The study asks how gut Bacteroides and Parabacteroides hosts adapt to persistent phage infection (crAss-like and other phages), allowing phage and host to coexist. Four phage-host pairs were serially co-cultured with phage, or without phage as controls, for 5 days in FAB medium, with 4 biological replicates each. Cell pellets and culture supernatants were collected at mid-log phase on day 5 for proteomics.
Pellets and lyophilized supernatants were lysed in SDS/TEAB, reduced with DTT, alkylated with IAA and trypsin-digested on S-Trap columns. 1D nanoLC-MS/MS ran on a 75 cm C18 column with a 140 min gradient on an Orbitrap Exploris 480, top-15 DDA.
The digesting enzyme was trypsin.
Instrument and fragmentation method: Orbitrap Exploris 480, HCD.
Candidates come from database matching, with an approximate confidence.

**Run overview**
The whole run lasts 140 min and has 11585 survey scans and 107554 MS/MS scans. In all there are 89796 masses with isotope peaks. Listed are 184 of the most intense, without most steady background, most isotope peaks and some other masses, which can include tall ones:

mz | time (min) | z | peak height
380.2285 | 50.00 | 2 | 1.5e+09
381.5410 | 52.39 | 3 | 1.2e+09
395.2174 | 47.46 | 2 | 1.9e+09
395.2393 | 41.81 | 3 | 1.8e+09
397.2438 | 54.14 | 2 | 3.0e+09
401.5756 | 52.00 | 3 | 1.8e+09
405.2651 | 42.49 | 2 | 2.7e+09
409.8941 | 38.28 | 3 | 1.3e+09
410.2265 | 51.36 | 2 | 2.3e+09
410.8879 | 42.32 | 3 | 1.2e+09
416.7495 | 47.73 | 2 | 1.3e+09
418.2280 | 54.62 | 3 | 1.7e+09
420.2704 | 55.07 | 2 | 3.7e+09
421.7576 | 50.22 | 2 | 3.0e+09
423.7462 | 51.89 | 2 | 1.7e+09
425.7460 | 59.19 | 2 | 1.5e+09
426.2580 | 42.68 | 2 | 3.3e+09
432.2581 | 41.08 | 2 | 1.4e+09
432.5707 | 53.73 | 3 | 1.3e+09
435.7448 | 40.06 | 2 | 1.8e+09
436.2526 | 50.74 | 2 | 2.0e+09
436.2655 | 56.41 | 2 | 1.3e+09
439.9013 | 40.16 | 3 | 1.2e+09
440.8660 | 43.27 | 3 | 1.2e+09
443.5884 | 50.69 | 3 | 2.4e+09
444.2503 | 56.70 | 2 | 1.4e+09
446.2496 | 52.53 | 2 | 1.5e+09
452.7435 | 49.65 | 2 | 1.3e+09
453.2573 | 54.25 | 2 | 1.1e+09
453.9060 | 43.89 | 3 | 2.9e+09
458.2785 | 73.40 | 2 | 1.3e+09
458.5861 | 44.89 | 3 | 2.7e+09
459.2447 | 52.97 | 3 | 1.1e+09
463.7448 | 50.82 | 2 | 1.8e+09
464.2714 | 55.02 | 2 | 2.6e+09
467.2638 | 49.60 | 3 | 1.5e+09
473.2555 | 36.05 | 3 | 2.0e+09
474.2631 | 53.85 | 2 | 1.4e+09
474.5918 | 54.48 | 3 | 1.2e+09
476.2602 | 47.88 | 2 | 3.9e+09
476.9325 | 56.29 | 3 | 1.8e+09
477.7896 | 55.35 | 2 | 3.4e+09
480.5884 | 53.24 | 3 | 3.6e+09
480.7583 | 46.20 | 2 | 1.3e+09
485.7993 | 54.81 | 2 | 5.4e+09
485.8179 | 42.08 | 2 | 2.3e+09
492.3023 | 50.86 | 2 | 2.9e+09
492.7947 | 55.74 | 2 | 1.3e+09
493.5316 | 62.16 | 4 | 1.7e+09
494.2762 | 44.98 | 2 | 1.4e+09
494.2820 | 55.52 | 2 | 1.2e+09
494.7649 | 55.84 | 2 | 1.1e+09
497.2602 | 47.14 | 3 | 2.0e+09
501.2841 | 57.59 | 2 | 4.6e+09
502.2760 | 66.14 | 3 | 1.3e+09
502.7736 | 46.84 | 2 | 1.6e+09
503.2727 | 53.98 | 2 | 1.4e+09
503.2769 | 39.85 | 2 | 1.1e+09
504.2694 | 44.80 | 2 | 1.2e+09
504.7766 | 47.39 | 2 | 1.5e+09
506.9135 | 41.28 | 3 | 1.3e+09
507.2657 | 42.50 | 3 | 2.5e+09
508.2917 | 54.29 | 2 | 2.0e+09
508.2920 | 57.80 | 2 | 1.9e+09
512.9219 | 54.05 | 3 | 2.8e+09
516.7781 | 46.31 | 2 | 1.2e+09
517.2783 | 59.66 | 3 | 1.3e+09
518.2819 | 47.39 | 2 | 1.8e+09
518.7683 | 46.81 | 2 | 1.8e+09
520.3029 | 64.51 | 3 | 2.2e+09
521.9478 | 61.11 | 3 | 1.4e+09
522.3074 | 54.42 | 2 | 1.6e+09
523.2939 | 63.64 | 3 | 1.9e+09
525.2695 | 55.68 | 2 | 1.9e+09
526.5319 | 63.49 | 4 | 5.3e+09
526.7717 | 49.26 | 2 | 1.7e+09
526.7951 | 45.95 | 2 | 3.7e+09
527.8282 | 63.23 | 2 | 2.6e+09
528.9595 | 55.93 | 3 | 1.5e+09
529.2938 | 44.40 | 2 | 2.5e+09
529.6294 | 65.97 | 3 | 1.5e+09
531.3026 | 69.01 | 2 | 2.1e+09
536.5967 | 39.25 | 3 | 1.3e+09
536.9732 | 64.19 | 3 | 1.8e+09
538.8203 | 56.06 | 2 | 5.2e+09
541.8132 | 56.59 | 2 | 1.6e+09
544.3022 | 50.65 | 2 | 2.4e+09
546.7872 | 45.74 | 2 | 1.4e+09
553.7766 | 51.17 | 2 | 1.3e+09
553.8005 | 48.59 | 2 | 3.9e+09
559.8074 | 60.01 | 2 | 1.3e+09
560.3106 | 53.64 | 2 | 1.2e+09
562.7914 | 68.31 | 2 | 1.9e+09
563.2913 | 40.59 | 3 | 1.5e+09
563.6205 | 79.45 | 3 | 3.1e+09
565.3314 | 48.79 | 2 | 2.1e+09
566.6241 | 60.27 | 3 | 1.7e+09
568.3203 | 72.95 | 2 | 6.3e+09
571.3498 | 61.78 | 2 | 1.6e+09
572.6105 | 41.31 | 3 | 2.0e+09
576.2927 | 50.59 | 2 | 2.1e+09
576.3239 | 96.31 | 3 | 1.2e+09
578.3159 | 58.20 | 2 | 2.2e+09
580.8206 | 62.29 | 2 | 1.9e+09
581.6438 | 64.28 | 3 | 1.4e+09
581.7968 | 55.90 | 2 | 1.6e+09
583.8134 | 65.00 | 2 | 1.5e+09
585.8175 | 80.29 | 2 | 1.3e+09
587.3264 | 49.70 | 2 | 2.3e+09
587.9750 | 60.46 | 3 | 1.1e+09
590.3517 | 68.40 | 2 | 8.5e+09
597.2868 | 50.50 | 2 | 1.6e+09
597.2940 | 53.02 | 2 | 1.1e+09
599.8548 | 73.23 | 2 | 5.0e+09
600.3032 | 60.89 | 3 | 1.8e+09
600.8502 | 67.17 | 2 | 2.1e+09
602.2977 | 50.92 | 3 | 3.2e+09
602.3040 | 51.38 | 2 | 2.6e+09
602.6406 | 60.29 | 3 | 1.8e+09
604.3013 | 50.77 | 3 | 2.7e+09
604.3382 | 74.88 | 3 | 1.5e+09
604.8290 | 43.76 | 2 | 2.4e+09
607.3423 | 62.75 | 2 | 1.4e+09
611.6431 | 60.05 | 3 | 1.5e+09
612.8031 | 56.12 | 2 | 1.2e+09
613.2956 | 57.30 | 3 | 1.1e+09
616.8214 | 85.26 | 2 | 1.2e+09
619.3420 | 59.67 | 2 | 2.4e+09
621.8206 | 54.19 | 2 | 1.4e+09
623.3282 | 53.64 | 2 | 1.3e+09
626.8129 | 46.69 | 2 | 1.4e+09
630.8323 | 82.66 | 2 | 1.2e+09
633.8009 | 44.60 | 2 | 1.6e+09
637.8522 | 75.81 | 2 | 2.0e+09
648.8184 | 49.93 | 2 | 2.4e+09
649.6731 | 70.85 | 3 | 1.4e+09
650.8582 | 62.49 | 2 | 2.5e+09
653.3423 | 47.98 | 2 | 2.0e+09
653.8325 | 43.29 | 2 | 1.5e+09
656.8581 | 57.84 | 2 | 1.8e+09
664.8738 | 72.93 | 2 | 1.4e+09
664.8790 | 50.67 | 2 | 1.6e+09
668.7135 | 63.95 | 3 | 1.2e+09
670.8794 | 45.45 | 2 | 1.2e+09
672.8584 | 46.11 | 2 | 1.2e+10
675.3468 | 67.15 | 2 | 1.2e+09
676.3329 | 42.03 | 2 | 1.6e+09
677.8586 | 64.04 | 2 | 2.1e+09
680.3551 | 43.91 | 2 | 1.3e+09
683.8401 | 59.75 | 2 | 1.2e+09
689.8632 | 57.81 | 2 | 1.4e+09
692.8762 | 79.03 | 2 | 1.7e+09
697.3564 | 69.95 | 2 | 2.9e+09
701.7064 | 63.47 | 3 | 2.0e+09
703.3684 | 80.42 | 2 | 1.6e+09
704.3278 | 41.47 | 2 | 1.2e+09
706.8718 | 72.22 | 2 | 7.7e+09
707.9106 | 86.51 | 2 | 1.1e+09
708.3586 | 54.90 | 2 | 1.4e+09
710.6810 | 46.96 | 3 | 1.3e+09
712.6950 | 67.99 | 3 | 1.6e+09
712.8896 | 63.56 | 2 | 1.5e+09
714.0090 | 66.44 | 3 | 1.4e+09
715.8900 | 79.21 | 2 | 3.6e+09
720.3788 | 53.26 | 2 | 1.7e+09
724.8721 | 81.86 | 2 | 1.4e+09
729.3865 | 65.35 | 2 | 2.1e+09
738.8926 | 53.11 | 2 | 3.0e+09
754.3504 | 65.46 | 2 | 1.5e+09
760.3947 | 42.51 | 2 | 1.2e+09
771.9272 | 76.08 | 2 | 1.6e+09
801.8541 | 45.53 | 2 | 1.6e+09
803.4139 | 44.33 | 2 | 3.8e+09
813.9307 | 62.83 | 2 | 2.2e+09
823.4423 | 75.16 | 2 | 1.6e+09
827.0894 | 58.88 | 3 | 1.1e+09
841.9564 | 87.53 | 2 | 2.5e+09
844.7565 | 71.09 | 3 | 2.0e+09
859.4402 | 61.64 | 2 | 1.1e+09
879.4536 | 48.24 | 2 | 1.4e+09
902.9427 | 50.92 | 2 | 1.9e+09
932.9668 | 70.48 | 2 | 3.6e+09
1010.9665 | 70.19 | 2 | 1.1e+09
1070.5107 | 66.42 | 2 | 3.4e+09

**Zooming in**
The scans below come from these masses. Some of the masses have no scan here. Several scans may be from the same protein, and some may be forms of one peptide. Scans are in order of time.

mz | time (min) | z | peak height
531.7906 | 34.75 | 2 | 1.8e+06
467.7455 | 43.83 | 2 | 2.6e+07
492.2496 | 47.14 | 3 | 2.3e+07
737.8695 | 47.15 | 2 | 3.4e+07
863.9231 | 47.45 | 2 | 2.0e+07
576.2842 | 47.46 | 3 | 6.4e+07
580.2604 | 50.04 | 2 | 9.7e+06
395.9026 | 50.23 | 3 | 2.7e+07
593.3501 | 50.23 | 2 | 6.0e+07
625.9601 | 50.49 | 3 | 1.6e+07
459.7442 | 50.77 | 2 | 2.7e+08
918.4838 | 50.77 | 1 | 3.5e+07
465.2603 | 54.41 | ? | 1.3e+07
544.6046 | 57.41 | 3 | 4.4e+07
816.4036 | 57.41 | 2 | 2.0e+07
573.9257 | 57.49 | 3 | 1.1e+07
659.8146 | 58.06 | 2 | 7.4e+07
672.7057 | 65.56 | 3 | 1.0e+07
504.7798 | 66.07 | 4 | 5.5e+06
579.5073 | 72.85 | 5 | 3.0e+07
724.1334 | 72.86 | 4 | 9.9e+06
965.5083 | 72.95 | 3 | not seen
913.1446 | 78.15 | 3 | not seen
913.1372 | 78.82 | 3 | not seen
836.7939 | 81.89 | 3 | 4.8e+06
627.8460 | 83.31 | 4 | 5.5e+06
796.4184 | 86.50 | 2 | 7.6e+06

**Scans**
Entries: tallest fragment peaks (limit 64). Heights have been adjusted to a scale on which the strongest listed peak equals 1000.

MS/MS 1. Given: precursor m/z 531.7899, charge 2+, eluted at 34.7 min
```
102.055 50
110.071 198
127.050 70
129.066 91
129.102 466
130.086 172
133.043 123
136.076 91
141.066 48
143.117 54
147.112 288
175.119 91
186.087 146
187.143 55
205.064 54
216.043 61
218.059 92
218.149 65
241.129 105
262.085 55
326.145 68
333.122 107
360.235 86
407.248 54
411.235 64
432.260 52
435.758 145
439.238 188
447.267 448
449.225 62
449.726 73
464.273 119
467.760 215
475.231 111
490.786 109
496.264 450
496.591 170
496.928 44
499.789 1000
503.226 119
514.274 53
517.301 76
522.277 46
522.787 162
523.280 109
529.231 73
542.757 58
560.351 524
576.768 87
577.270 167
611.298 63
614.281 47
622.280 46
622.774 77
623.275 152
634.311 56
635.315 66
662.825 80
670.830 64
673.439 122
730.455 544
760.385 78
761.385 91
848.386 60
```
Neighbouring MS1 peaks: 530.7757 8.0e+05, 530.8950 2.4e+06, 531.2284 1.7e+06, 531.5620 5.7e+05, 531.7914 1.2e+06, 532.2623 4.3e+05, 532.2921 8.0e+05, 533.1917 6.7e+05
Marked peaks: 147.11 = y1 +K; 360.24 = y3 +GR; 447.27 = y4 +S; 560.35 = y5 +I; 673.44 = y6 +L; 730.46 = y7 +G; 467.76 = y9++ +GM(+15.99); 129.07 = b2 +AG; 186.09 = b3 +G; 333.12 = b4 +M(+15.99); 503.23 = b6 +GL; 129.10 = y1-H2O; 130.09 = y1-NH3; 435.76 = y9-CH4SO++; 326.15 = b5-CH4SO; 475.23 = a6; 499.79 = precursor-CH4SO++; 522.79 = precursor-H2O++; 523.28 = precursor-NH3++; 205.06 = int. GM(+15.99); 262.09 = int. GGM(+15.99)
What it could be:
1. AGGM(+15.99)GLISGRK | 99%

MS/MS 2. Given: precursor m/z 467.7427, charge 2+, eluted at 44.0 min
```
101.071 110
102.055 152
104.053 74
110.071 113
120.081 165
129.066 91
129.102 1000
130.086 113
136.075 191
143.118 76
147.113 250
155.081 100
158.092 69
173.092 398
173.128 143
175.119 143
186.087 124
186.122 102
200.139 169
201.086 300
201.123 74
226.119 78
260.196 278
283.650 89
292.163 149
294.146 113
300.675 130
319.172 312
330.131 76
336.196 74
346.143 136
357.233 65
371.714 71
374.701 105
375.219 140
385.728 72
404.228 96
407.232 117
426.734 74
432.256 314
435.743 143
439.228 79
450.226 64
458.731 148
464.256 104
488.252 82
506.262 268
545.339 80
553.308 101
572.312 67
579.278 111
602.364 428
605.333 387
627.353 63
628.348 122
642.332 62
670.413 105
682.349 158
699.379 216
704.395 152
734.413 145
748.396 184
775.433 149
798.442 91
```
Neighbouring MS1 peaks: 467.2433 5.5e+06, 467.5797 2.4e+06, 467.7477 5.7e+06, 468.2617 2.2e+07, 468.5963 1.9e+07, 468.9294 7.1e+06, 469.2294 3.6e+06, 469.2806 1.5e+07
Relative to scan 1, the neutral mass is about 128.09 Da lighter. Shared peaks include scan 1's b2 and b3. Shifted by that mass: that scan's y4 to 319.17 (y3 here), y5 to 432.26 (y4 here), y6 to 545.34 (y5 here), y7 to 602.36 (y6 here).
Marked peaks: 175.12 = y1 +R; 319.17 = y3 +SG; 432.26 = y4 +I; 545.34 = y5 +L; 602.36 = y6 +G; 129.07 = b2 +AG; 186.09 = b3 +G; 439.23 = b6-CH4SO; 101.07 = a2; 158.09 = a3; 435.74 = precursor-CH4SO++; 458.73 = precursor-H2O++; 104.05 = imm(M)
What it could be:
1. AGGM(+15.99)GLISGR | 99%
Probably mixed in: KKENGAAVVMDLK, 3+, precursor 468.26. Ions: 147.11 = y1; 260.20 = y2; 506.26 = y4; 605.33 = y5; 699.38 = b7; 704.40 = y6; 775.43 = y7; 798.44 = b8

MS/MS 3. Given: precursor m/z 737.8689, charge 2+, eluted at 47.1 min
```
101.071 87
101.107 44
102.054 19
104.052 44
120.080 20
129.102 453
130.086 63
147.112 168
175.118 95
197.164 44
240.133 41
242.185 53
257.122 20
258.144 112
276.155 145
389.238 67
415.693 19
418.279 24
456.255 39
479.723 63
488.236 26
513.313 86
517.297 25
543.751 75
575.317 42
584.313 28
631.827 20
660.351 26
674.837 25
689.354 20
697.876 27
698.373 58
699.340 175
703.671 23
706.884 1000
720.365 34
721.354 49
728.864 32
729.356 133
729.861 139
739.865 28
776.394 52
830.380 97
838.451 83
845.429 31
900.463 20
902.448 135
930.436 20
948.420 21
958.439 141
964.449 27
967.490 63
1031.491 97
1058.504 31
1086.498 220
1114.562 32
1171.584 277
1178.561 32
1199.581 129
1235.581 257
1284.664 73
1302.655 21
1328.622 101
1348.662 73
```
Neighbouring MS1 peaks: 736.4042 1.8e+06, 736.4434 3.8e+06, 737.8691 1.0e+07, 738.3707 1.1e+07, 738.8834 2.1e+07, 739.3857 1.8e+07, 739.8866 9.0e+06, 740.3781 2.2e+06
Marked peaks: 147.11 = y1 +K; 276.16 = y2 +E; 389.24 = y3 +I; 517.30 = y4 +Q; 776.39 = y6 +MQ; 456.26 = b4; 584.31 = b5 +Q; 699.34 = b6 +D; 830.38 = b7 +M; 415.69 = b7++; 958.44 = b8 +Q; 479.72 = b8++; 1086.50 = b9 +Q; 543.75 = b9++; 1199.58 = b10 +I; 1328.62 = b11 +E; 129.10 = y1-H2O; 130.09 = y1-NH3; 258.14 = y2-H2O; 1058.50 = a9; 1171.58 = a10; 728.86 = precursor-H2O++; 729.36 = precursor-NH3++; 101.07 = imm(Q); 101.11 = imm(K); 102.05 = imm(E); 104.05 = imm(M); 729.86 = precursor-NH3++ isotope
What it could be:
1. RGLEQDMQQIEK | 99%

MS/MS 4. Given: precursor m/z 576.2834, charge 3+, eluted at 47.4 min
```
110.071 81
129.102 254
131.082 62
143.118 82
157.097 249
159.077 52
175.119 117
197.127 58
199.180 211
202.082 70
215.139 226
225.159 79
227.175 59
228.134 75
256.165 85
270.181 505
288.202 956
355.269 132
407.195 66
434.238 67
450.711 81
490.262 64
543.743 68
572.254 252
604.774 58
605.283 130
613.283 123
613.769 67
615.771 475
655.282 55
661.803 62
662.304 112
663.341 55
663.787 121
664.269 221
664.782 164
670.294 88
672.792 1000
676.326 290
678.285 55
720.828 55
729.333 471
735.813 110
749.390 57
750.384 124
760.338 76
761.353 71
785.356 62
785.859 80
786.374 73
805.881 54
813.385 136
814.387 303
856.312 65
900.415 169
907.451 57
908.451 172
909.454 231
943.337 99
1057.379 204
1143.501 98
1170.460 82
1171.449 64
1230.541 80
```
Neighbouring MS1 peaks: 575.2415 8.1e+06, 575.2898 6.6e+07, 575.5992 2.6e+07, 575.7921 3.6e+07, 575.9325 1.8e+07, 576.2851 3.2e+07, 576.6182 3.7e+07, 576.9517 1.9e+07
Marked peaks: 175.12 = y1 +R; 288.20 = y2 +L; 490.26 = y4 +SD; 676.33 = y6 +GE; 813.39 = y7 +H; 407.20 = y7++; 900.42 = y8 +S; 450.71 = y8++; 543.74 = y10++ +GE; 1143.50 = y11 +G; 572.25 = y11++; 1230.54 = y12 +S; 615.77 = y12++; 672.79 = y13++ +N; 729.33 = y14++ +I; 814.39 = y16++ +GL; 157.10 = b2 +VG; 270.18 = b3 +L; 663.79 = y13-H2O++; 129.10 = a2; 199.18 = int. LI-CO; 202.08 = int. NS; 227.18 = int. LI; 228.13 = int. IN; 110.07 = imm(H)
What it could be:
1. VGLINSGGESHGESDLR | 99%

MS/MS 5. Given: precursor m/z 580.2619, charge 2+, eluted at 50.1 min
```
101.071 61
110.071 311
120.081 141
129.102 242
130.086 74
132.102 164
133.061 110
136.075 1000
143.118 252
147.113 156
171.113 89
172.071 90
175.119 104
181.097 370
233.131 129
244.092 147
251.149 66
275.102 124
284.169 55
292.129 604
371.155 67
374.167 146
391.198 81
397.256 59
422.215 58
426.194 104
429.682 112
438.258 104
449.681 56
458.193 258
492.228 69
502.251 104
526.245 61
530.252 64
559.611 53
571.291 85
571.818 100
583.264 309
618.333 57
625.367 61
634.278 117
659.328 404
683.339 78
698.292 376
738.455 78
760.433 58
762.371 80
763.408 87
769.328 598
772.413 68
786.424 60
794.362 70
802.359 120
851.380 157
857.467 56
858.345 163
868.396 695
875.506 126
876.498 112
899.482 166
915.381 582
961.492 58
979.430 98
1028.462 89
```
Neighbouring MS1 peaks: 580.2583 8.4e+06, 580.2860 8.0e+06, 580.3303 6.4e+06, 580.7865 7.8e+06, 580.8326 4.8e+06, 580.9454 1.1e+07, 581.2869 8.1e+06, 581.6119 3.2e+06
Marked peaks: 175.12 = y1 +R; 526.25 = y4 +YMG; 583.26 = y5 +G; 698.29 = y6 +N(+0.98); 769.33 = y7 +A; 868.40 = y8 +V; 292.13 = b2 +YQ; 391.20 = b3 +V; 634.28 = b6 +AN(+0.98)G; 979.43 = y9-NH3; 275.10 = b2-NH3; 374.17 = b3-NH3; 143.12 = int. VA-CO; 171.11 = int. VA; 244.09 = int. AN(+0.98)G; 101.07 = imm(Q); 136.08 = imm(Y)
What it could be:
1. YQVAN(+0.98)GYMGR | 99%

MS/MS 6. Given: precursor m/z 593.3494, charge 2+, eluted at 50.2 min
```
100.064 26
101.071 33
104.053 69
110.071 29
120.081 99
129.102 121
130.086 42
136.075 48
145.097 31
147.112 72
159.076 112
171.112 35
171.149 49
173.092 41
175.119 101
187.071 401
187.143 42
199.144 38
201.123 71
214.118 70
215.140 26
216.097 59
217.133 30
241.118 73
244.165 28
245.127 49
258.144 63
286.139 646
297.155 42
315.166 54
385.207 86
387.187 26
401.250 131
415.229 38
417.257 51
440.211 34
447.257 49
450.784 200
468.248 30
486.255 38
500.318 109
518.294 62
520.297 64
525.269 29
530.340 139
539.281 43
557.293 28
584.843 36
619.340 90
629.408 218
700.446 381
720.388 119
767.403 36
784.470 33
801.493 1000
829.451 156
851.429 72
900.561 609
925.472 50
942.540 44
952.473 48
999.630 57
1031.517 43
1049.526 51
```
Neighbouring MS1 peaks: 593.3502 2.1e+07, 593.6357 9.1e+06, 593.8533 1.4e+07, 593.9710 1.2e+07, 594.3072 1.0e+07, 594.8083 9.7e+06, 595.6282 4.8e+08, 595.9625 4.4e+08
Marked peaks: 175.12 = y1 +R; 417.26 = y3 +NK; 530.34 = y4 +I; 629.41 = y5 +V; 700.45 = y6 +A; 801.49 = y7 +T; 401.25 = y7++; 900.56 = y8 +V; 450.78 = y8++; 999.63 = y9 +V; 500.32 = y9++; 187.07 = b2 +DA; 286.14 = b3 +V; 385.21 = b4 +V; 486.26 = b5 +T; 557.29 = b6 +A; 784.47 = y7-NH3; 468.25 = b5-H2O; 539.28 = b6-H2O; 159.08 = a2; 258.14 = a3; 584.84 = precursor-NH3++; 145.10 = int. TA-CO; 171.11 = int. AV; 171.15 = int. VV-CO; 173.09 = int. TA; 199.14 = int. VV; 201.12 = int. VT
What it could be:
1. DAVVTAVINKR | 99%
Probably mixed in: VNTISQSPTMTTAGSGVK, 3+, precursor 593.64. Ions: 147.11 = y1; 214.12 = b2; 315.17 = b3; 447.26 = y5; 518.29 = y6; 619.34 = y7; 720.39 = y8; 851.43 = y9; 952.47 = y10; 1049.53 = y11

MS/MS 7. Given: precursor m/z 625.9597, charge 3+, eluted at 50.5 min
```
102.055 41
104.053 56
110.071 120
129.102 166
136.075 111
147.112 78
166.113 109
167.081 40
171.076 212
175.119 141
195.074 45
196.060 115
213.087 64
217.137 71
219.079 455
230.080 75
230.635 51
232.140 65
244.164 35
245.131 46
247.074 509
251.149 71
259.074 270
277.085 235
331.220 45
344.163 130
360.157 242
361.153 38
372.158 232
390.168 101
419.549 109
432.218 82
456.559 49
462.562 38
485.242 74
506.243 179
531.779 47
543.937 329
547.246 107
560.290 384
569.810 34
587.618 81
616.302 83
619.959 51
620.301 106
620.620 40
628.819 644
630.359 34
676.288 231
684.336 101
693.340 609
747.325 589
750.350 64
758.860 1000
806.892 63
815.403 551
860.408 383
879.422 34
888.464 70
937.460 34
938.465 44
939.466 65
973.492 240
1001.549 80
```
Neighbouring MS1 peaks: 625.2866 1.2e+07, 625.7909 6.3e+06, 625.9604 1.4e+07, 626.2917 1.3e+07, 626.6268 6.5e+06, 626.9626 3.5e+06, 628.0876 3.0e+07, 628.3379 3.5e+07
Marked peaks: 175.12 = y1 +R; 331.22 = y2 +R; 166.11 = y2++; 230.64 = y3++ +E; 531.78 = y9++; 560.29 = y10++ +G; 628.82 = y11++ +H; 693.34 = y12++ +E; 758.86 = y13++ +M; 506.24 = y13+++; 815.40 = y14++ +L; 543.94 = y14+++; 587.62 = y15+++ +M; 247.07 = b2 +DM; 360.16 = b3 +L; 620.30 = y11-NH3++; 684.34 = y12-H2O++; 750.35 = y13-NH3++; 806.89 = y14-NH3++; 219.08 = a2; 619.96 = precursor-H2O+++; 217.14 = int. ML-CO; 245.13 = int. ML; 102.06 = imm(E); 104.05 = imm(M); 110.07 = imm(H)
What it could be:
1. DMLMEHGATTSLEERR | 99%
Probably mixed in: EM(+15.99)ILAEDAEGR, 2+, precursor 625.29. Ions: 232.14 = y2; 277.09 = b2; 390.17 = b3; 432.22 = y4; 547.25 = y5; 676.29 = y6; 747.33 = y7; 860.41 = y8; 973.49 = y9

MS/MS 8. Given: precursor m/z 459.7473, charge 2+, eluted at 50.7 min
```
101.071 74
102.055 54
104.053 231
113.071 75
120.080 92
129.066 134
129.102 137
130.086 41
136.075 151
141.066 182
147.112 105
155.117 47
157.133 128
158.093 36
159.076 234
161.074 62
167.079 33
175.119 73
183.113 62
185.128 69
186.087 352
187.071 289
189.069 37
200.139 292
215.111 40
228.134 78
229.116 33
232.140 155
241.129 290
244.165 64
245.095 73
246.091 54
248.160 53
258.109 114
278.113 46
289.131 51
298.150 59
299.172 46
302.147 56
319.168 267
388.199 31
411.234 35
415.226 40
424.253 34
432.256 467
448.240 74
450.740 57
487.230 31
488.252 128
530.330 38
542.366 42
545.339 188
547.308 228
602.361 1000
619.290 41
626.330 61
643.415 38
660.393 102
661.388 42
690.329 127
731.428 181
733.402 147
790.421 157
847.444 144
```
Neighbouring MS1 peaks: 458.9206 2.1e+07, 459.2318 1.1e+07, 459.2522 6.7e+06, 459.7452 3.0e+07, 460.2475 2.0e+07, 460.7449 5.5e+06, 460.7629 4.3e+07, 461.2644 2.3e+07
Relative to scan 2, this peptide measures about 15.99 Da lighter. Recurring here: scan 2's b2, b3, y1, y3, y4, y5 and y6.
Marked peaks: 175.12 = y1 +R; 232.14 = y2 +G; 319.17 = y3 +S; 432.26 = y4 +I; 545.34 = y5 +L; 602.36 = y6 +G; 733.40 = y7 +M; 790.42 = y8 +G; 847.44 = y9 +G; 129.07 = b2 +AG; 186.09 = b3 +G; 487.23 = b6 +MGL; 215.11 = y2-NH3; 302.15 = y3-NH3; 415.23 = y4-NH3; 101.07 = a2; 158.09 = a3; 450.74 = precursor-H2O++; 161.07 = int. GM-CO; 189.07 = int. GM; 246.09 = int. GGM; 104.05 = imm(M)
What it could be:
1. AGGMGLISGR | 90%
Probably mixed in: NLAMPM(+15.99)PK, 2+, precursor 459.23. Ions: 147.11 = y1; 228.13 = b2; 244.17 = y2; 299.17 = b3; 488.25 = y4; 619.29 = y5; 690.33 = y6

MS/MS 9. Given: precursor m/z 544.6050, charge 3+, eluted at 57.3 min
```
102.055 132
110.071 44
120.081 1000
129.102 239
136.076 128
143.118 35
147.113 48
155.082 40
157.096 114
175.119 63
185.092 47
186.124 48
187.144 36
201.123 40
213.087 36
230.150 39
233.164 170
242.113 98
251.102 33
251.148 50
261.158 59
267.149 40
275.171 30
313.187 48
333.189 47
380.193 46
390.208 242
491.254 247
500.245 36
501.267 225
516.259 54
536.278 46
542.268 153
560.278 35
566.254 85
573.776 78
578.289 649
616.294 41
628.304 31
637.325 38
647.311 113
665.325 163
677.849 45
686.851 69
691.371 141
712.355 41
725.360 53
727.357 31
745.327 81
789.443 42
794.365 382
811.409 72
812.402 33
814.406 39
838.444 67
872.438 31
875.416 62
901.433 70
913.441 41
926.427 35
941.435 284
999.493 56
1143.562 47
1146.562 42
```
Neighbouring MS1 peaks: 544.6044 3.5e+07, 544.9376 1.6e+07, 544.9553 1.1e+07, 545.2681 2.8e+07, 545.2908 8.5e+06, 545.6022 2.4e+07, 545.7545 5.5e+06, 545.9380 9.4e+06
Marked peaks: 175.12 = y1 +R; 333.19 = y3 +GT; 390.21 = y4 +G; 491.25 = y5 +T; 578.29 = y6 +S; 691.37 = y7 +L; 838.44 = y8 +F; 251.15 = b2 +LH; 380.19 = b3 +E; 566.25 = b5 +EG; 665.33 = b6 +V; 794.37 = b7 +E; 941.44 = b8 +F; 560.28 = y6-H2O; 647.31 = b6-H2O; 637.33 = a6; 913.44 = a8; 129.10 = int. GV-CO; 157.10 = int. GV; 201.12 = int. LS; 233.16 = int. FL-CO; 261.16 = int. FL; 102.06 = imm(E); 110.07 = imm(H); 120.08 = imm(F)
What it could be:
1. LHEEGVEFLSTGGTR | 99%

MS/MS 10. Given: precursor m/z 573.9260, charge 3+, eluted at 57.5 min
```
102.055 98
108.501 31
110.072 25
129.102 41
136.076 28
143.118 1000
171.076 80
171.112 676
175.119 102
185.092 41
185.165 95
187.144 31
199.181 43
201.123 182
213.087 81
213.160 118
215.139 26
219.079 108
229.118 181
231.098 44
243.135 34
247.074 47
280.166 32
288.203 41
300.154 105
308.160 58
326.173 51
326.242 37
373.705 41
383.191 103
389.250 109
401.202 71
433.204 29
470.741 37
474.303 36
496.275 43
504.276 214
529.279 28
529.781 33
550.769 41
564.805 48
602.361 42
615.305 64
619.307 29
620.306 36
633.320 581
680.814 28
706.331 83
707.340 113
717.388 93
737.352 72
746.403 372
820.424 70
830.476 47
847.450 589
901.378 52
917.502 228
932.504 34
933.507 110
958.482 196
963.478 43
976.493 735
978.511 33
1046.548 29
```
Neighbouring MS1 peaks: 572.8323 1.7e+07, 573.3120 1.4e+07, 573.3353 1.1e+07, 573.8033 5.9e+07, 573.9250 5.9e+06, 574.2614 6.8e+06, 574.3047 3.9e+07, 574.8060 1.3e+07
Relative to scan 7, the neutral mass is about 156.10 Da lighter. Shared peaks include scan 7's b2 and y1. Shifted by that mass, divided by the ion's charge: scan 7's y11++ to 550.77 (y10++ here), y13++ to 680.81 (y12++ here), y14++ to 737.35 (y13++ here).
Marked peaks: 175.12 = y1 +R; 433.20 = y3 +EE; 633.32 = y5 +SL; 963.48 = y9; 550.77 = y10++ +H; 680.81 = y12++ +ME; 737.35 = y13++ +L; 247.07 = b2 +DM; 615.31 = y5-H2O; 308.16 = y5-H2O++; 219.08 = a2; 102.06 = imm(E); 110.07 = imm(H)
What it could be:
1. DMLMEHGATTSLEER | 99%
Probably mixed in: AVETLEDTLR, 2+, precursor 573.80. Ions: 171.11 = b2; 288.20 = y2; 300.15 = b3; 389.25 = y3; 401.20 = b4; 504.28 = y4; 746.40 = y6; 847.45 = y7; 976.49 = y8

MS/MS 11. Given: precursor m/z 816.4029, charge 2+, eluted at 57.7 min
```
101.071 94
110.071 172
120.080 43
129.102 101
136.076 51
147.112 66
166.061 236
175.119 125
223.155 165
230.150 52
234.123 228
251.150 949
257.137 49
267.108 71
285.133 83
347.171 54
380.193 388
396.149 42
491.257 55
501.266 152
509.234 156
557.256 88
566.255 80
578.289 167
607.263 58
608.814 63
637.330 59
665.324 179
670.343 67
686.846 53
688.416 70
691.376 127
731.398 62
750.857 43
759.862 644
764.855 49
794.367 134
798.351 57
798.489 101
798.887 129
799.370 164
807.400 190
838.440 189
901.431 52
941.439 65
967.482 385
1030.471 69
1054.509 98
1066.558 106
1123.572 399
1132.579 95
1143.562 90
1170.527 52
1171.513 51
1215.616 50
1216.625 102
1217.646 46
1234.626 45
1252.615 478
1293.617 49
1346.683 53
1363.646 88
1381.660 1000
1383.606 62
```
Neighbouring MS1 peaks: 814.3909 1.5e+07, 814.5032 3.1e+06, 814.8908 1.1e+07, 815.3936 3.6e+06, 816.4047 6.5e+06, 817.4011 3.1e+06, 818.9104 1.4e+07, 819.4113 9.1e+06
Same neutral mass as scan 9, in a different charge state and at about the same time. Recurring here: that scan's b6, b7, b8, y1, y5, y6, y7 and y8.
Marked peaks: 175.12 = y1 +R; 491.26 = y5; 578.29 = y6 +S; 691.38 = y7 +L; 838.44 = y8 +F; 967.48 = y9 +E; 1066.56 = y10 +V; 1123.57 = y11 +G; 1252.62 = y12 +E; 1381.66 = y13 +E; 759.86 = y14++ +H; 251.15 = b2 +LH; 380.19 = b3 +E; 509.23 = b4 +E; 566.26 = b5 +G; 665.32 = b6 +V; 794.37 = b7 +E; 941.44 = b8 +F; 1054.51 = b9 +L; 1363.65 = y13-H2O; 750.86 = y14-H2O++; 223.16 = a2; 637.33 = a6; 807.40 = precursor-H2O++; 267.11 = int. HE; 396.15 = int. HEE; 110.07 = imm(H); 120.08 = imm(F)
What it could be:
1. LHEEGVEFLSTGGTR | 99%

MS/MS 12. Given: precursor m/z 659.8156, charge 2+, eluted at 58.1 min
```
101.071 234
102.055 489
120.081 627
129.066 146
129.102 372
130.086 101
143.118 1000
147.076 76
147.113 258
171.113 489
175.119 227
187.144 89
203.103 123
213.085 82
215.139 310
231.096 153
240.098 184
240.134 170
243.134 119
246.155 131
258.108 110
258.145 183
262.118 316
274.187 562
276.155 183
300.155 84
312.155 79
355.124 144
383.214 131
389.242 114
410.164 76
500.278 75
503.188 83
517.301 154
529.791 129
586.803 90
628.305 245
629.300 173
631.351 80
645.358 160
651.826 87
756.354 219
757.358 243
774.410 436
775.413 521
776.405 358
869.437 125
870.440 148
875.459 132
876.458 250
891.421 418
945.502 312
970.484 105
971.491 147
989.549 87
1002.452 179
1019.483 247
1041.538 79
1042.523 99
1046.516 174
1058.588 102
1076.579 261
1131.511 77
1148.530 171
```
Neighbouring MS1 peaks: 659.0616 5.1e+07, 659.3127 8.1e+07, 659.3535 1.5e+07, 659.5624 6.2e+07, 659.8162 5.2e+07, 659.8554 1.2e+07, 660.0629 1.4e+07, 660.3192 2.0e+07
Relative to scan 3, the neutral mass is about 156.11 Da lighter. Recurring here: scan 3's y1, y2, y3, y4 and y6. Shifted by that mass: that scan's b4 to 300.16 (b3 here).
Marked peaks: 147.11 = y1 +K; 276.16 = y2 +E; 389.24 = y3 +I; 517.30 = y4 +Q; 645.36 = y5 +Q; 776.41 = y6 +M; 891.42 = y7 +D; 1019.48 = y8 +Q; 1148.53 = y9 +E; 171.11 = b2 +GL; 300.16 = b3 +E; 129.10 = y1-H2O; 130.09 = y1-NH3; 258.15 = y2-H2O; 500.28 = y4-NH3; 1002.45 = y8-NH3; 1131.51 = y9-NH3; 143.12 = a2; 101.07 = imm(Q); 102.06 = imm(E)
What it could be:
1. GLEQDMQQIEK | 99%
Probably mixed in: EKLNETFNQETEEATLQNMHAR, 4+, precursor 659.06. Ions: 175.12 = y1; 246.16 = y2; 383.21 = y3; 756.35 = y6; 869.44 = y7; 970.48 = y8

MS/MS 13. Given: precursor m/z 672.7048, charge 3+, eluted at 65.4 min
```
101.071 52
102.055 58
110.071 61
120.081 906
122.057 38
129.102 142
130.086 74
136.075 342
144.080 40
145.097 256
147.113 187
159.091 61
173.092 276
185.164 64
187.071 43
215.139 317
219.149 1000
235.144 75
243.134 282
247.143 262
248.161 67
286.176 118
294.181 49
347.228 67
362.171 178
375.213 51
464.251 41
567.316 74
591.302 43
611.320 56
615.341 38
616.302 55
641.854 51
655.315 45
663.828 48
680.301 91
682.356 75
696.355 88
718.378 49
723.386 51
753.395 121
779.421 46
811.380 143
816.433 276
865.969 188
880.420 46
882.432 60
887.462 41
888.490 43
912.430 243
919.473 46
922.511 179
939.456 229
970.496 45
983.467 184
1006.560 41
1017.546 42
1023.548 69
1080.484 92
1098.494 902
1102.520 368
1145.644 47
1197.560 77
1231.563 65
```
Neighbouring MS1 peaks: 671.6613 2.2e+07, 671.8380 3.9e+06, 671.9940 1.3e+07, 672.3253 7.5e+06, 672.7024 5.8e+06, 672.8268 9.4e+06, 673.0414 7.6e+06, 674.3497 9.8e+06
Marked peaks: 147.11 = y1 +K; 248.16 = y2 +T; 1017.55 = y9; 1145.64 = y10 +K; 641.85 = y11++ +H; 723.39 = y12++ +Y; 816.43 = y14++ +SV; 865.97 = y15++ +V; 922.51 = y16++ +L; 615.34 = y16+++; 173.09 = b2 +TA; 286.18 = b3 +L; 129.10 = y1-H2O; 130.09 = y1-NH3; 145.10 = a2; 102.06 = imm(E); 110.07 = imm(H); 136.08 = imm(Y)
What it could be:
1. TALVSVYHKEGLDEIITK | 99%
Probably mixed in: IEYGEAAFYGPK, 2+, precursor 672.83. Ions: 243.13 = b2; 464.25 = y4; 611.32 = y5; 682.36 = y6; 753.40 = y7; 882.43 = y8; 939.46 = y9; 1102.52 = y10; 1231.56 = y11

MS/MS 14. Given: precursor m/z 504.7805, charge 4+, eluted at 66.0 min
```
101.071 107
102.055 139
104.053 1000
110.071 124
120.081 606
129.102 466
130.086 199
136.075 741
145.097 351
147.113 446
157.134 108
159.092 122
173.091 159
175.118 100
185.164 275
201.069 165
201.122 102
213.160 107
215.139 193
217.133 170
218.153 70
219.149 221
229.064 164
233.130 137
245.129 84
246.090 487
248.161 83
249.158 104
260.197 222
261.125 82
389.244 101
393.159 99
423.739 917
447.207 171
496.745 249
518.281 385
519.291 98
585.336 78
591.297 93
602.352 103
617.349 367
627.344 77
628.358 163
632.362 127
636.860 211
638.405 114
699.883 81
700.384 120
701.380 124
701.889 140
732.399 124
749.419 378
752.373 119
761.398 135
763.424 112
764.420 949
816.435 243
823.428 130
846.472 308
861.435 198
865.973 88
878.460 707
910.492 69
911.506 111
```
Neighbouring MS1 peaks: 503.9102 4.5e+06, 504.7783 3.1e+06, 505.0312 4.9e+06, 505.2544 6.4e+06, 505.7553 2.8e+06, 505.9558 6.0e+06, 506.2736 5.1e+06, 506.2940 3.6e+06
The same neutral mass as scan 13, at another charge. Shared peaks include that scan's b2, y1, y2, y14++ and y15++.
Marked peaks: 147.11 = y1 +K; 248.16 = y2 +T; 816.44 = y14++; 865.97 = y15++ +V; 173.09 = b2 +TA; 129.10 = y1-H2O; 130.09 = y1-NH3; 700.38 = y6-H2O; 145.10 = a2; 102.06 = imm(E); 110.07 = imm(H); 136.08 = imm(Y)
What it could be:
1. TALVSVYHKEGLDEIITK | 90%
Probably mixed in: MNFVEELK, 2+, precursor 505.25. Ions: 246.09 = b2; 260.20 = y2; 393.16 = b3; 518.28 = y4; 617.35 = y5; 764.42 = y6; 878.46 = y7

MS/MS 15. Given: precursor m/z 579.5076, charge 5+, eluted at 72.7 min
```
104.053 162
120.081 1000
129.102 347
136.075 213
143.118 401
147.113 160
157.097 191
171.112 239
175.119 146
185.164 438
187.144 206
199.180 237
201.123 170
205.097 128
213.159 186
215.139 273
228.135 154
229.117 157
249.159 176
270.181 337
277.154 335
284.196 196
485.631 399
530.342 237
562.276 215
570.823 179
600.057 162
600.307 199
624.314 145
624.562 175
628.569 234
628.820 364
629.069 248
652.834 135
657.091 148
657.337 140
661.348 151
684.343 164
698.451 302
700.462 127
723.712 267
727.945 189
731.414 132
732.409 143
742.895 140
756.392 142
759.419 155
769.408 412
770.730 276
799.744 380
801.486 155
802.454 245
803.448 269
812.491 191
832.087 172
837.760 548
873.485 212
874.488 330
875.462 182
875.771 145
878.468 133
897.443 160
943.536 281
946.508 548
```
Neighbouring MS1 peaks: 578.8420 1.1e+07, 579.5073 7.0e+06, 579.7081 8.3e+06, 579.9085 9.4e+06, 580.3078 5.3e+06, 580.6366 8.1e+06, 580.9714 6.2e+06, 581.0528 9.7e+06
Against scan 4, the neutral mass is about 1166.67 Da heavier. The peaks in common include scan 4's b2, b3 and y1.
Marked peaks: 175.12 = y1 +R; 530.34 = y4 +INK; 801.49 = y7 +TAV; 727.95 = y13++; 485.63 = y13+++; 770.73 = y22+++; 799.74 = y23+++ +S; 837.76 = y24+++ +N; 875.46 = y25+++ +I; 157.10 = b2 +VG; 270.18 = b3 +L; 897.44 = b10-NH3; 129.10 = a2; 284.20 = int. GLI
What it could be:
1. VGLINSGGESHGESDLRDAVVTAVINKR | 90%

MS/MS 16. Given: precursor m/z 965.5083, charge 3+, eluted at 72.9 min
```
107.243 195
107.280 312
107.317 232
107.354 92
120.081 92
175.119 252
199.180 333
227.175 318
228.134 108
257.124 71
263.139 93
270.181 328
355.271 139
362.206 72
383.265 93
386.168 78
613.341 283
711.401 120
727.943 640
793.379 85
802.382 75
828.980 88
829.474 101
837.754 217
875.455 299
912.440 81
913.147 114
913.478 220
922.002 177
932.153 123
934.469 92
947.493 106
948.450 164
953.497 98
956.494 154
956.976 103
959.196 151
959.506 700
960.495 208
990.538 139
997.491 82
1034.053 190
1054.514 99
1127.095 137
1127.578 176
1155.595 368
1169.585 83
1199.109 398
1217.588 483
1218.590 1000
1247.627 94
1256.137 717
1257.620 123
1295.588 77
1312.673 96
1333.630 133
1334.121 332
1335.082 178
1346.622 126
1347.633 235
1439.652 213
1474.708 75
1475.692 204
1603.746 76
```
Marked peaks: 175.12 = y1 +R; 727.94 = y13++; 828.98 = y15++ +SD; 922.00 = y17++ +GE; 990.54 = y18++ +H; 1034.05 = y19++ +S; 1127.10 = y21++ +GE; 1155.60 = y22++ +G; 1199.11 = y23++ +S; 1256.14 = y24++ +N; 1312.67 = y25++ +I; 875.46 = y25+++; 913.15 = y26+++ +L; 932.15 = y27+++ +G; 270.18 = b3 +VGL; 383.27 = b4 +I; 1439.65 = b15; 912.44 = b18++ +LRD; 997.49 = b20++ +AV; 913.48 = y17-NH3++; 1247.63 = y24-NH3++; 355.27 = a4; 959.51 = precursor-NH3+++
What it could be:
1. VGLINSGGESHGESDLRDAVVTAVINKR as its M+1 isotope | 80%
2. VGLINSGGESHGESDLRDAVITAVVNKR as its M+1 isotope | 10%
More than one peptide fits the precursor and some of the fragments.

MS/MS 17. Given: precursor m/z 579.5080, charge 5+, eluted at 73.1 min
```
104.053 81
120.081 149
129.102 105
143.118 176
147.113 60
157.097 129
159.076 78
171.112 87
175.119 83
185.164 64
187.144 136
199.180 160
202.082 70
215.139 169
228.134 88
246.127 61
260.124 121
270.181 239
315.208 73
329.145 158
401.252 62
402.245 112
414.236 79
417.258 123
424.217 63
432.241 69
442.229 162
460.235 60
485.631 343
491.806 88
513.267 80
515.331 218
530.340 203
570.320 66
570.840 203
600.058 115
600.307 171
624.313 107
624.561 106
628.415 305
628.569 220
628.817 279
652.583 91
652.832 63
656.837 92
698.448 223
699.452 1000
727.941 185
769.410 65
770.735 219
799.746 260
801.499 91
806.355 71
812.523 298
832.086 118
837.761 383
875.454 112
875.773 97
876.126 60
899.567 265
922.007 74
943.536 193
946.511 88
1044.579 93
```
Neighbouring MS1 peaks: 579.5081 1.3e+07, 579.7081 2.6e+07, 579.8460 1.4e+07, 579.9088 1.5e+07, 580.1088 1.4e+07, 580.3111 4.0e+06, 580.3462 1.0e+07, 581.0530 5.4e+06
The same precursor as scan 15 and at about the same time. The peaks in common include that scan's y4, y7, y13++, y13+++, y22+++, y23+++, y24+++ and y25+++.
Marked peaks: 175.12 = y1 +R; 417.26 = y3 +NK; 530.34 = y4 +I; 315.21 = y5++ +V; 801.50 = y7 +TA; 401.25 = y7++; 727.94 = y13++; 485.63 = y13+++; 922.01 = y17++; 770.74 = y22+++; 799.75 = y23+++ +S; 837.76 = y24+++ +N; 875.45 = y25+++ +I; 157.10 = b2 +VG; 270.18 = b3 +L; 491.81 = y9-NH3++; 129.10 = a2; 202.08 = int. SGG
What it could be:
1. VGLINSGGESHGESDLRDAVVTAVINKR | 90%

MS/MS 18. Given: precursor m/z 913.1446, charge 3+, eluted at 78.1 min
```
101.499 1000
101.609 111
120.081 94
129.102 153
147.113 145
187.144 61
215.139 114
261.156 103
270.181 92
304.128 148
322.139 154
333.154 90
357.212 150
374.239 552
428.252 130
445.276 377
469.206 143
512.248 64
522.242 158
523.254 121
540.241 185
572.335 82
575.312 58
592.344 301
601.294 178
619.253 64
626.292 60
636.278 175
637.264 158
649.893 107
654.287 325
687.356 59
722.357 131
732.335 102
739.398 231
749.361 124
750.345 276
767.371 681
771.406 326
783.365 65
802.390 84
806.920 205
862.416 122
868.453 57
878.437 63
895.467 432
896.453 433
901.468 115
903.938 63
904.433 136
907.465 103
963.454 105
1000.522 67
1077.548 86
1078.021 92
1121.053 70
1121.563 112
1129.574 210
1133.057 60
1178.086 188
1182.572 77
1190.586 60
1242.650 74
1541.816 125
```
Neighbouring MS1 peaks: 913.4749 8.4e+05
Relative to scan 17, the neutral mass is about 156.09 Da lighter. Shared peaks include that scan's b3. Moved by the same mass, divided by the ion's charge: that scan's y4 to 374.24 (y3 here), y13++ to 649.89 (y12++ here).
Marked peaks: 147.11 = y1 +K; 261.16 = y2 +N; 374.24 = y3 +I; 649.89 = y12++; 1077.55 = y21++; 1121.05 = y22++ +S; 1178.09 = y23++ +N; 270.18 = b3 +VGL; 1133.06 = b23++; 357.21 = y3-NH3; 896.45 = b10-H2O; 129.10 = a2; 907.47 = precursor-NH3+++; 428.25 = int. LINS; 1121.56 = y22++ isotope
What it could be:
1. VGLINSGGESHGESDLRDAVVTAVINK | 90%

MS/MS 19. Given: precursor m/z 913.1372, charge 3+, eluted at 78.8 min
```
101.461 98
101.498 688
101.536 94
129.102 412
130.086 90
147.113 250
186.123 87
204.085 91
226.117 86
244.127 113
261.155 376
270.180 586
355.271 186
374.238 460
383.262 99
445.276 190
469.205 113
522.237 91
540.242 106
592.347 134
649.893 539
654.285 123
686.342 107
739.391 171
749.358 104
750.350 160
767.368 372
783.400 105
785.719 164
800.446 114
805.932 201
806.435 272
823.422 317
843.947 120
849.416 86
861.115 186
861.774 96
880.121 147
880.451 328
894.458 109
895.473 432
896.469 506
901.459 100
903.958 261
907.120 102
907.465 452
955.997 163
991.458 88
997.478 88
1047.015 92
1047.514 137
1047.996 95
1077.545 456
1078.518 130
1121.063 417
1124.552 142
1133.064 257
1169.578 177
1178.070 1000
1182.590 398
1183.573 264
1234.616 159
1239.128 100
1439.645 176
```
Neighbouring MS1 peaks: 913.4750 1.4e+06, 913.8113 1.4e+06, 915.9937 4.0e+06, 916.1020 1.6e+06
Same precursor as scan 18. The peaks in common include scan 18's b23++, y1, y2, y3, y12++, y21++, y22++ and y23++.
Marked peaks: 147.11 = y1 +K; 261.16 = y2 +N; 374.24 = y3 +I; 649.89 = y12++; 843.95 = y16++; 956.00 = y18++ +SH; 1077.55 = y21++ +GGE; 1121.06 = y22++ +S; 1178.07 = y23++ +N; 1234.62 = y24++ +I; 861.12 = y25+++ +L; 880.12 = y26+++ +G; 270.18 = b3 +VGL; 383.26 = b4 +I; 1439.65 = b15; 997.48 = b20++; 1047.02 = b21++ +V; 1133.06 = b23++ +TA; 1182.59 = b24++ +V; 1239.13 = b25++ +I; 130.09 = y1-NH3; 244.13 = y2-NH3; 806.44 = y15-H2O++; 903.96 = y17-NH3++; 1169.58 = y23-NH3++; 654.29 = b14-NH3++; 1124.55 = b23-NH3++; 129.10 = a2; 355.27 = a4; 907.47 = precursor-NH3+++; 880.45 = y26+++ isotope; 1047.51 = b21++ isotope
What it could be:
1. VGLINSGGESHGESDLRDAVVTAVINK | 99%

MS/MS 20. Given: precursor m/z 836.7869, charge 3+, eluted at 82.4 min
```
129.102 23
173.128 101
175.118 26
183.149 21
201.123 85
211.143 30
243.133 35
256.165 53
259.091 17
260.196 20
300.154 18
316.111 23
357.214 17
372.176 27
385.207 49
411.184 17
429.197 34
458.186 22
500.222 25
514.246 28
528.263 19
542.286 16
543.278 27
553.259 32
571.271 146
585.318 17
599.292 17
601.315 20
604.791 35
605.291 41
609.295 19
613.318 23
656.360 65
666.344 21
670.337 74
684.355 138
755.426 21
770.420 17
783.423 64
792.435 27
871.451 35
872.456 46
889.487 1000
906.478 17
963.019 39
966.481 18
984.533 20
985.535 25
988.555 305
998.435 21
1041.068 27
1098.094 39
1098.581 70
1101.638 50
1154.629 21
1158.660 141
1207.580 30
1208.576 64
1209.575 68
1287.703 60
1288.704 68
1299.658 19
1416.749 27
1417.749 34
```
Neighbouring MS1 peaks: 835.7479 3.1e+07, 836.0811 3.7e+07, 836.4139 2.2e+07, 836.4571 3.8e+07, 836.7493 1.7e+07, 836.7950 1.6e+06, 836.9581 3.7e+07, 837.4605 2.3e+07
Marked peaks: 260.20 = y2 +LK; 601.32 = y5 +PED; 906.48 = y15++; 963.02 = y16++ +L; 1041.07 = y18++ +GV; 1098.09 = y19++ +N; 1154.63 = y20++ +L; 201.12 = b2 +SL; 129.10 = y1-H2O; 357.21 = y3-H2O; 173.13 = a2
What it could be:
1. SLLNGVLVQDRDLNIEKPEDLK | 90%
Probably mixed in: SLVGKAEDAINAEPLC(+57.02)EVAYNNK, 3+, precursor 835.75. Ions: 609.30 = y5; 871.45 = b9; 984.53 = b10; 1098.58 = b11; 1207.58 = y10

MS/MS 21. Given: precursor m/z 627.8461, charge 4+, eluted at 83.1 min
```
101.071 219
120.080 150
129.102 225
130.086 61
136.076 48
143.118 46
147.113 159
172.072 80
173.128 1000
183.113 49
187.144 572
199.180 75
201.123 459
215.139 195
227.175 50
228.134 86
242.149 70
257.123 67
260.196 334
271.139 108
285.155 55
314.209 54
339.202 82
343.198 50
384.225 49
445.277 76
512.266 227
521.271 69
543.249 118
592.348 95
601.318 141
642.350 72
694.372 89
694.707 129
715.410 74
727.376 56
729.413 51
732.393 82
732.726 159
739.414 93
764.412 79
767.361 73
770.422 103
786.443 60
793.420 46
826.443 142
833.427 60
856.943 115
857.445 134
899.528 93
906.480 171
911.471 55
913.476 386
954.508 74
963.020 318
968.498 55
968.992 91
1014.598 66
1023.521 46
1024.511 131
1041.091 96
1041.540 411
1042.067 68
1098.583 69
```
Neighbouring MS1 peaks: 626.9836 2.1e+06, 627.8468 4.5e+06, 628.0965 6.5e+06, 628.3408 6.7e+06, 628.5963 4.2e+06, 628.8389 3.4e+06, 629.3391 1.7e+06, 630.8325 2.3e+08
The same neutral mass as scan 20, at another charge. Recurring here: that scan's b2, y2, y5, y15++ and y16++.
Marked peaks: 147.11 = y1 +K; 260.20 = y2 +L; 601.32 = y5 +PED; 729.41 = y6 +K; 856.94 = y14++; 906.48 = y15++ +V; 963.02 = y16++ +L; 642.35 = y16+++; 694.37 = y18+++ +GV; 732.39 = y19+++ +N; 201.12 = b2 +SL; 314.21 = b3 +L; 129.10 = y1-H2O; 130.09 = y1-NH3; 954.51 = y8-NH3; 183.11 = b2-H2O; 173.13 = a2; 271.14 = int. NGV; 285.16 = int. LNG; 384.23 = int. LNGV; 101.07 = imm(Q); 694.71 = y18+++ isotope; 732.73 = y19+++ isotope; 857.45 = y14++ isotope
What it could be:
1. SLLNGVLVQDRDLNIEKPEDLK | 90%

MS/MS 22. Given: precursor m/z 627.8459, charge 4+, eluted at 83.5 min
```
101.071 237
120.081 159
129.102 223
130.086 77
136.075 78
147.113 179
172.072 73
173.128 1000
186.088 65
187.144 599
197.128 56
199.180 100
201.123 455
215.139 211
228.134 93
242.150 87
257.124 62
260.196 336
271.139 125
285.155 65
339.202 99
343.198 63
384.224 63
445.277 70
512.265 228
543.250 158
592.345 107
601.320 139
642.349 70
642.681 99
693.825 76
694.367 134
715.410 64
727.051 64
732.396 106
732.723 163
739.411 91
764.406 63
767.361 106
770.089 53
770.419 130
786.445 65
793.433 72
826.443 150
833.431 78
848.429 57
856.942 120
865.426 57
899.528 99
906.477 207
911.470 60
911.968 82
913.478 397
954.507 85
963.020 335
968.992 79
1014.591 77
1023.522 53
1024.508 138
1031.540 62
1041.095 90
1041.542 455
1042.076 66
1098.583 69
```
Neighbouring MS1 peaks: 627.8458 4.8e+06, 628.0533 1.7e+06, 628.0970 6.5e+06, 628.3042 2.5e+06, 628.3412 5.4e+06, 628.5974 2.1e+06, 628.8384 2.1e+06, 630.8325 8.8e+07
Same precursor as scan 21 and at about the same time. Recurring here: that scan's y1, y2, y5, y14++, y15++, y16++, y16+++ and y19+++.
Marked peaks: 147.11 = y1 +K; 260.20 = y2 +L; 601.32 = y5 +PED; 856.94 = y14++; 906.48 = y15++ +V; 963.02 = y16++ +L; 642.35 = y16+++; 732.40 = y19+++ +NGV; 770.09 = y20+++ +L; 201.12 = b2 +SL; 129.10 = y1-H2O; 130.09 = y1-NH3; 954.51 = y8-NH3; 848.43 = y14-NH3++; 173.13 = a2; 271.14 = int. NGV; 285.16 = int. LNG; 384.22 = int. LNGV; 101.07 = imm(Q); 642.68 = y16+++ isotope; 770.42 = y20+++ isotope
What it could be:
1. SLLNGVLVQDRDLNIEKPEDLK | 90%

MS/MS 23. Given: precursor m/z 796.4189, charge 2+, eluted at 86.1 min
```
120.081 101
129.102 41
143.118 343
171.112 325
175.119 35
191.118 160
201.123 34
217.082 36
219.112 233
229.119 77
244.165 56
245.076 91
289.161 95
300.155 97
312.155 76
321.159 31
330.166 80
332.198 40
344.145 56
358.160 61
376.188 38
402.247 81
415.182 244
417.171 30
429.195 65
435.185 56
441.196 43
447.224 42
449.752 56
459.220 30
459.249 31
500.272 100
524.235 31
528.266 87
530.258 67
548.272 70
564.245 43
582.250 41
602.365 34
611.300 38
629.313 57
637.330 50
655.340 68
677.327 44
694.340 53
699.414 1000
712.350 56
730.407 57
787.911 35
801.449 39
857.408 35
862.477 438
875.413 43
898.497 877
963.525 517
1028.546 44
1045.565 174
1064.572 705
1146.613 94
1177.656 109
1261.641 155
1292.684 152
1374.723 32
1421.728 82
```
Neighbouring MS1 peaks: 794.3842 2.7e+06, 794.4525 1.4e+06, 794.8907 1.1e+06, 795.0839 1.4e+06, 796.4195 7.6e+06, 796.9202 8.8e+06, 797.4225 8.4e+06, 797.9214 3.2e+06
Marked peaks: 175.12 = y1 +R; 289.16 = y3 +GG; 402.25 = y4 +L; 602.37 = y6 +SI; 699.41 = y7 +P; 862.48 = y8 +Y; 963.53 = y9 +T; 1064.57 = y10 +T; 1177.66 = y11 +L; 1292.68 = y12 +D; 1421.73 = y13 +E; 171.11 = b2 +AV; 300.16 = b3 +E; 415.18 = b4 +D; 528.27 = b5 +L; 629.31 = b6 +T; 611.30 = b6-H2O; 712.35 = b7-H2O; 875.41 = b8-H2O; 143.12 = a2; 500.27 = a5; 787.91 = precursor-NH3++; 201.12 = int. SI; 217.08 = int. ED-CO; 229.12 = int. VE; 245.08 = int. ED; 312.16 = int. DLT-H2O; 330.17 = int. DLT; 344.15 = int. VED; 358.16 = int. EDL
What it could be:
1. AVEDLTTYPSILGGR | 99%

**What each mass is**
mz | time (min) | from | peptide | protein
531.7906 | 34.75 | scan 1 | AGGM(+15.99)GLISGRK | fructose-bisphosphate aldolase (A0A412P7Z0)
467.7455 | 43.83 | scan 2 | AGGM(+15.99)GLISGR | fructose-bisphosphate aldolase (A0A412P7Z0)
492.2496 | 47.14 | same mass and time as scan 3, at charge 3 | RGLEQDMQQIEK | purH
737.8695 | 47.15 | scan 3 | RGLEQDMQQIEK | purH
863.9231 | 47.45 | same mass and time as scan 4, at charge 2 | VGLINSGGESHGESDLR | fructose-bisphosphate aldolase (A0A412P7Z0)
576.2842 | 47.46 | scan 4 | VGLINSGGESHGESDLR | fructose-bisphosphate aldolase (A0A412P7Z0)
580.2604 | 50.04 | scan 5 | YQVAN(+0.98)GYMGR | fructose-bisphosphate aldolase (A0A412P7Z0)
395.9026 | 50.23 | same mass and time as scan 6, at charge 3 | DAVVTAVINKR | fructose-bisphosphate aldolase (A0A412P7Z0)
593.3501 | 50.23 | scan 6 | DAVVTAVINKR | fructose-bisphosphate aldolase (A0A412P7Z0)
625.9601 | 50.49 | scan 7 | DMLMEHGATTSLEERR | purH
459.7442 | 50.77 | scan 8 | AGGMGLISGR | fructose-bisphosphate aldolase (A0A412P7Z0)
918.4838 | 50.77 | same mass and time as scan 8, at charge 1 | AGGMGLISGR | fructose-bisphosphate aldolase (A0A412P7Z0)
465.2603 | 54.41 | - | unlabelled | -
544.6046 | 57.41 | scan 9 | LHEEGVEFLSTGGTR | purH
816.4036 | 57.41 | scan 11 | LHEEGVEFLSTGGTR | purH
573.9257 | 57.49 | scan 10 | DMLMEHGATTSLEER | purH
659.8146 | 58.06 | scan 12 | GLEQDMQQIEK | purH
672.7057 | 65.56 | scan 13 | TALVSVYHKEGLDEIITK | purH
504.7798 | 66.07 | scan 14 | TALVSVYHKEGLDEIITK | purH
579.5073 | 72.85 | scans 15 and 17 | VGLINSGGESHGESDLRDAVVTAVINKR | fructose-bisphosphate aldolase (A0A412P7Z0)
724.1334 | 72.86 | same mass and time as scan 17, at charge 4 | VGLINSGGESHGESDLRDAVVTAVINKR | fructose-bisphosphate aldolase (A0A412P7Z0)
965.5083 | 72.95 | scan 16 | VGLINSGGESHGESDLRDAVVTAVINKR as its M+1 isotope (uncertain) | fructose-bisphosphate aldolase (A0A412P7Z0), if the peptide is right
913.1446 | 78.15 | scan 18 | VGLINSGGESHGESDLRDAVVTAVINK | fructose-bisphosphate aldolase (A0A412P7Z0)
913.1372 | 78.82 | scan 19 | VGLINSGGESHGESDLRDAVVTAVINK | fructose-bisphosphate aldolase (A0A412P7Z0)
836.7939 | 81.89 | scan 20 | SLLNGVLVQDRDLNIEKPEDLK | purH
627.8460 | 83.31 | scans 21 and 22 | SLLNGVLVQDRDLNIEKPEDLK | purH
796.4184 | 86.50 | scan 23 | AVEDLTTYPSILGGR | purH

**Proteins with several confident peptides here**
- Scans 1, 2, 4, 5, 6, 8, 15, 17, 18 and 19: 7 peptides of fructose-bisphosphate aldolase (DWX27_13295, A0A412P7Z0, Bacteroides intestinalis). These scans cover residues 274-322 of its 350 residues. Scan 16 may belong here too.
- Scans 3, 7, 9, 10, 11, 12, 13, 14, 20, 21, 22 and 23: 8 peptides of Bifunctional purine biosynthesis protein PurH (purH, A0A139KVE4, Bacteroides intestinalis). These scans cover residues 9-41, 53-67, 83-94, 159-174 and 359-380 of its 507 residues.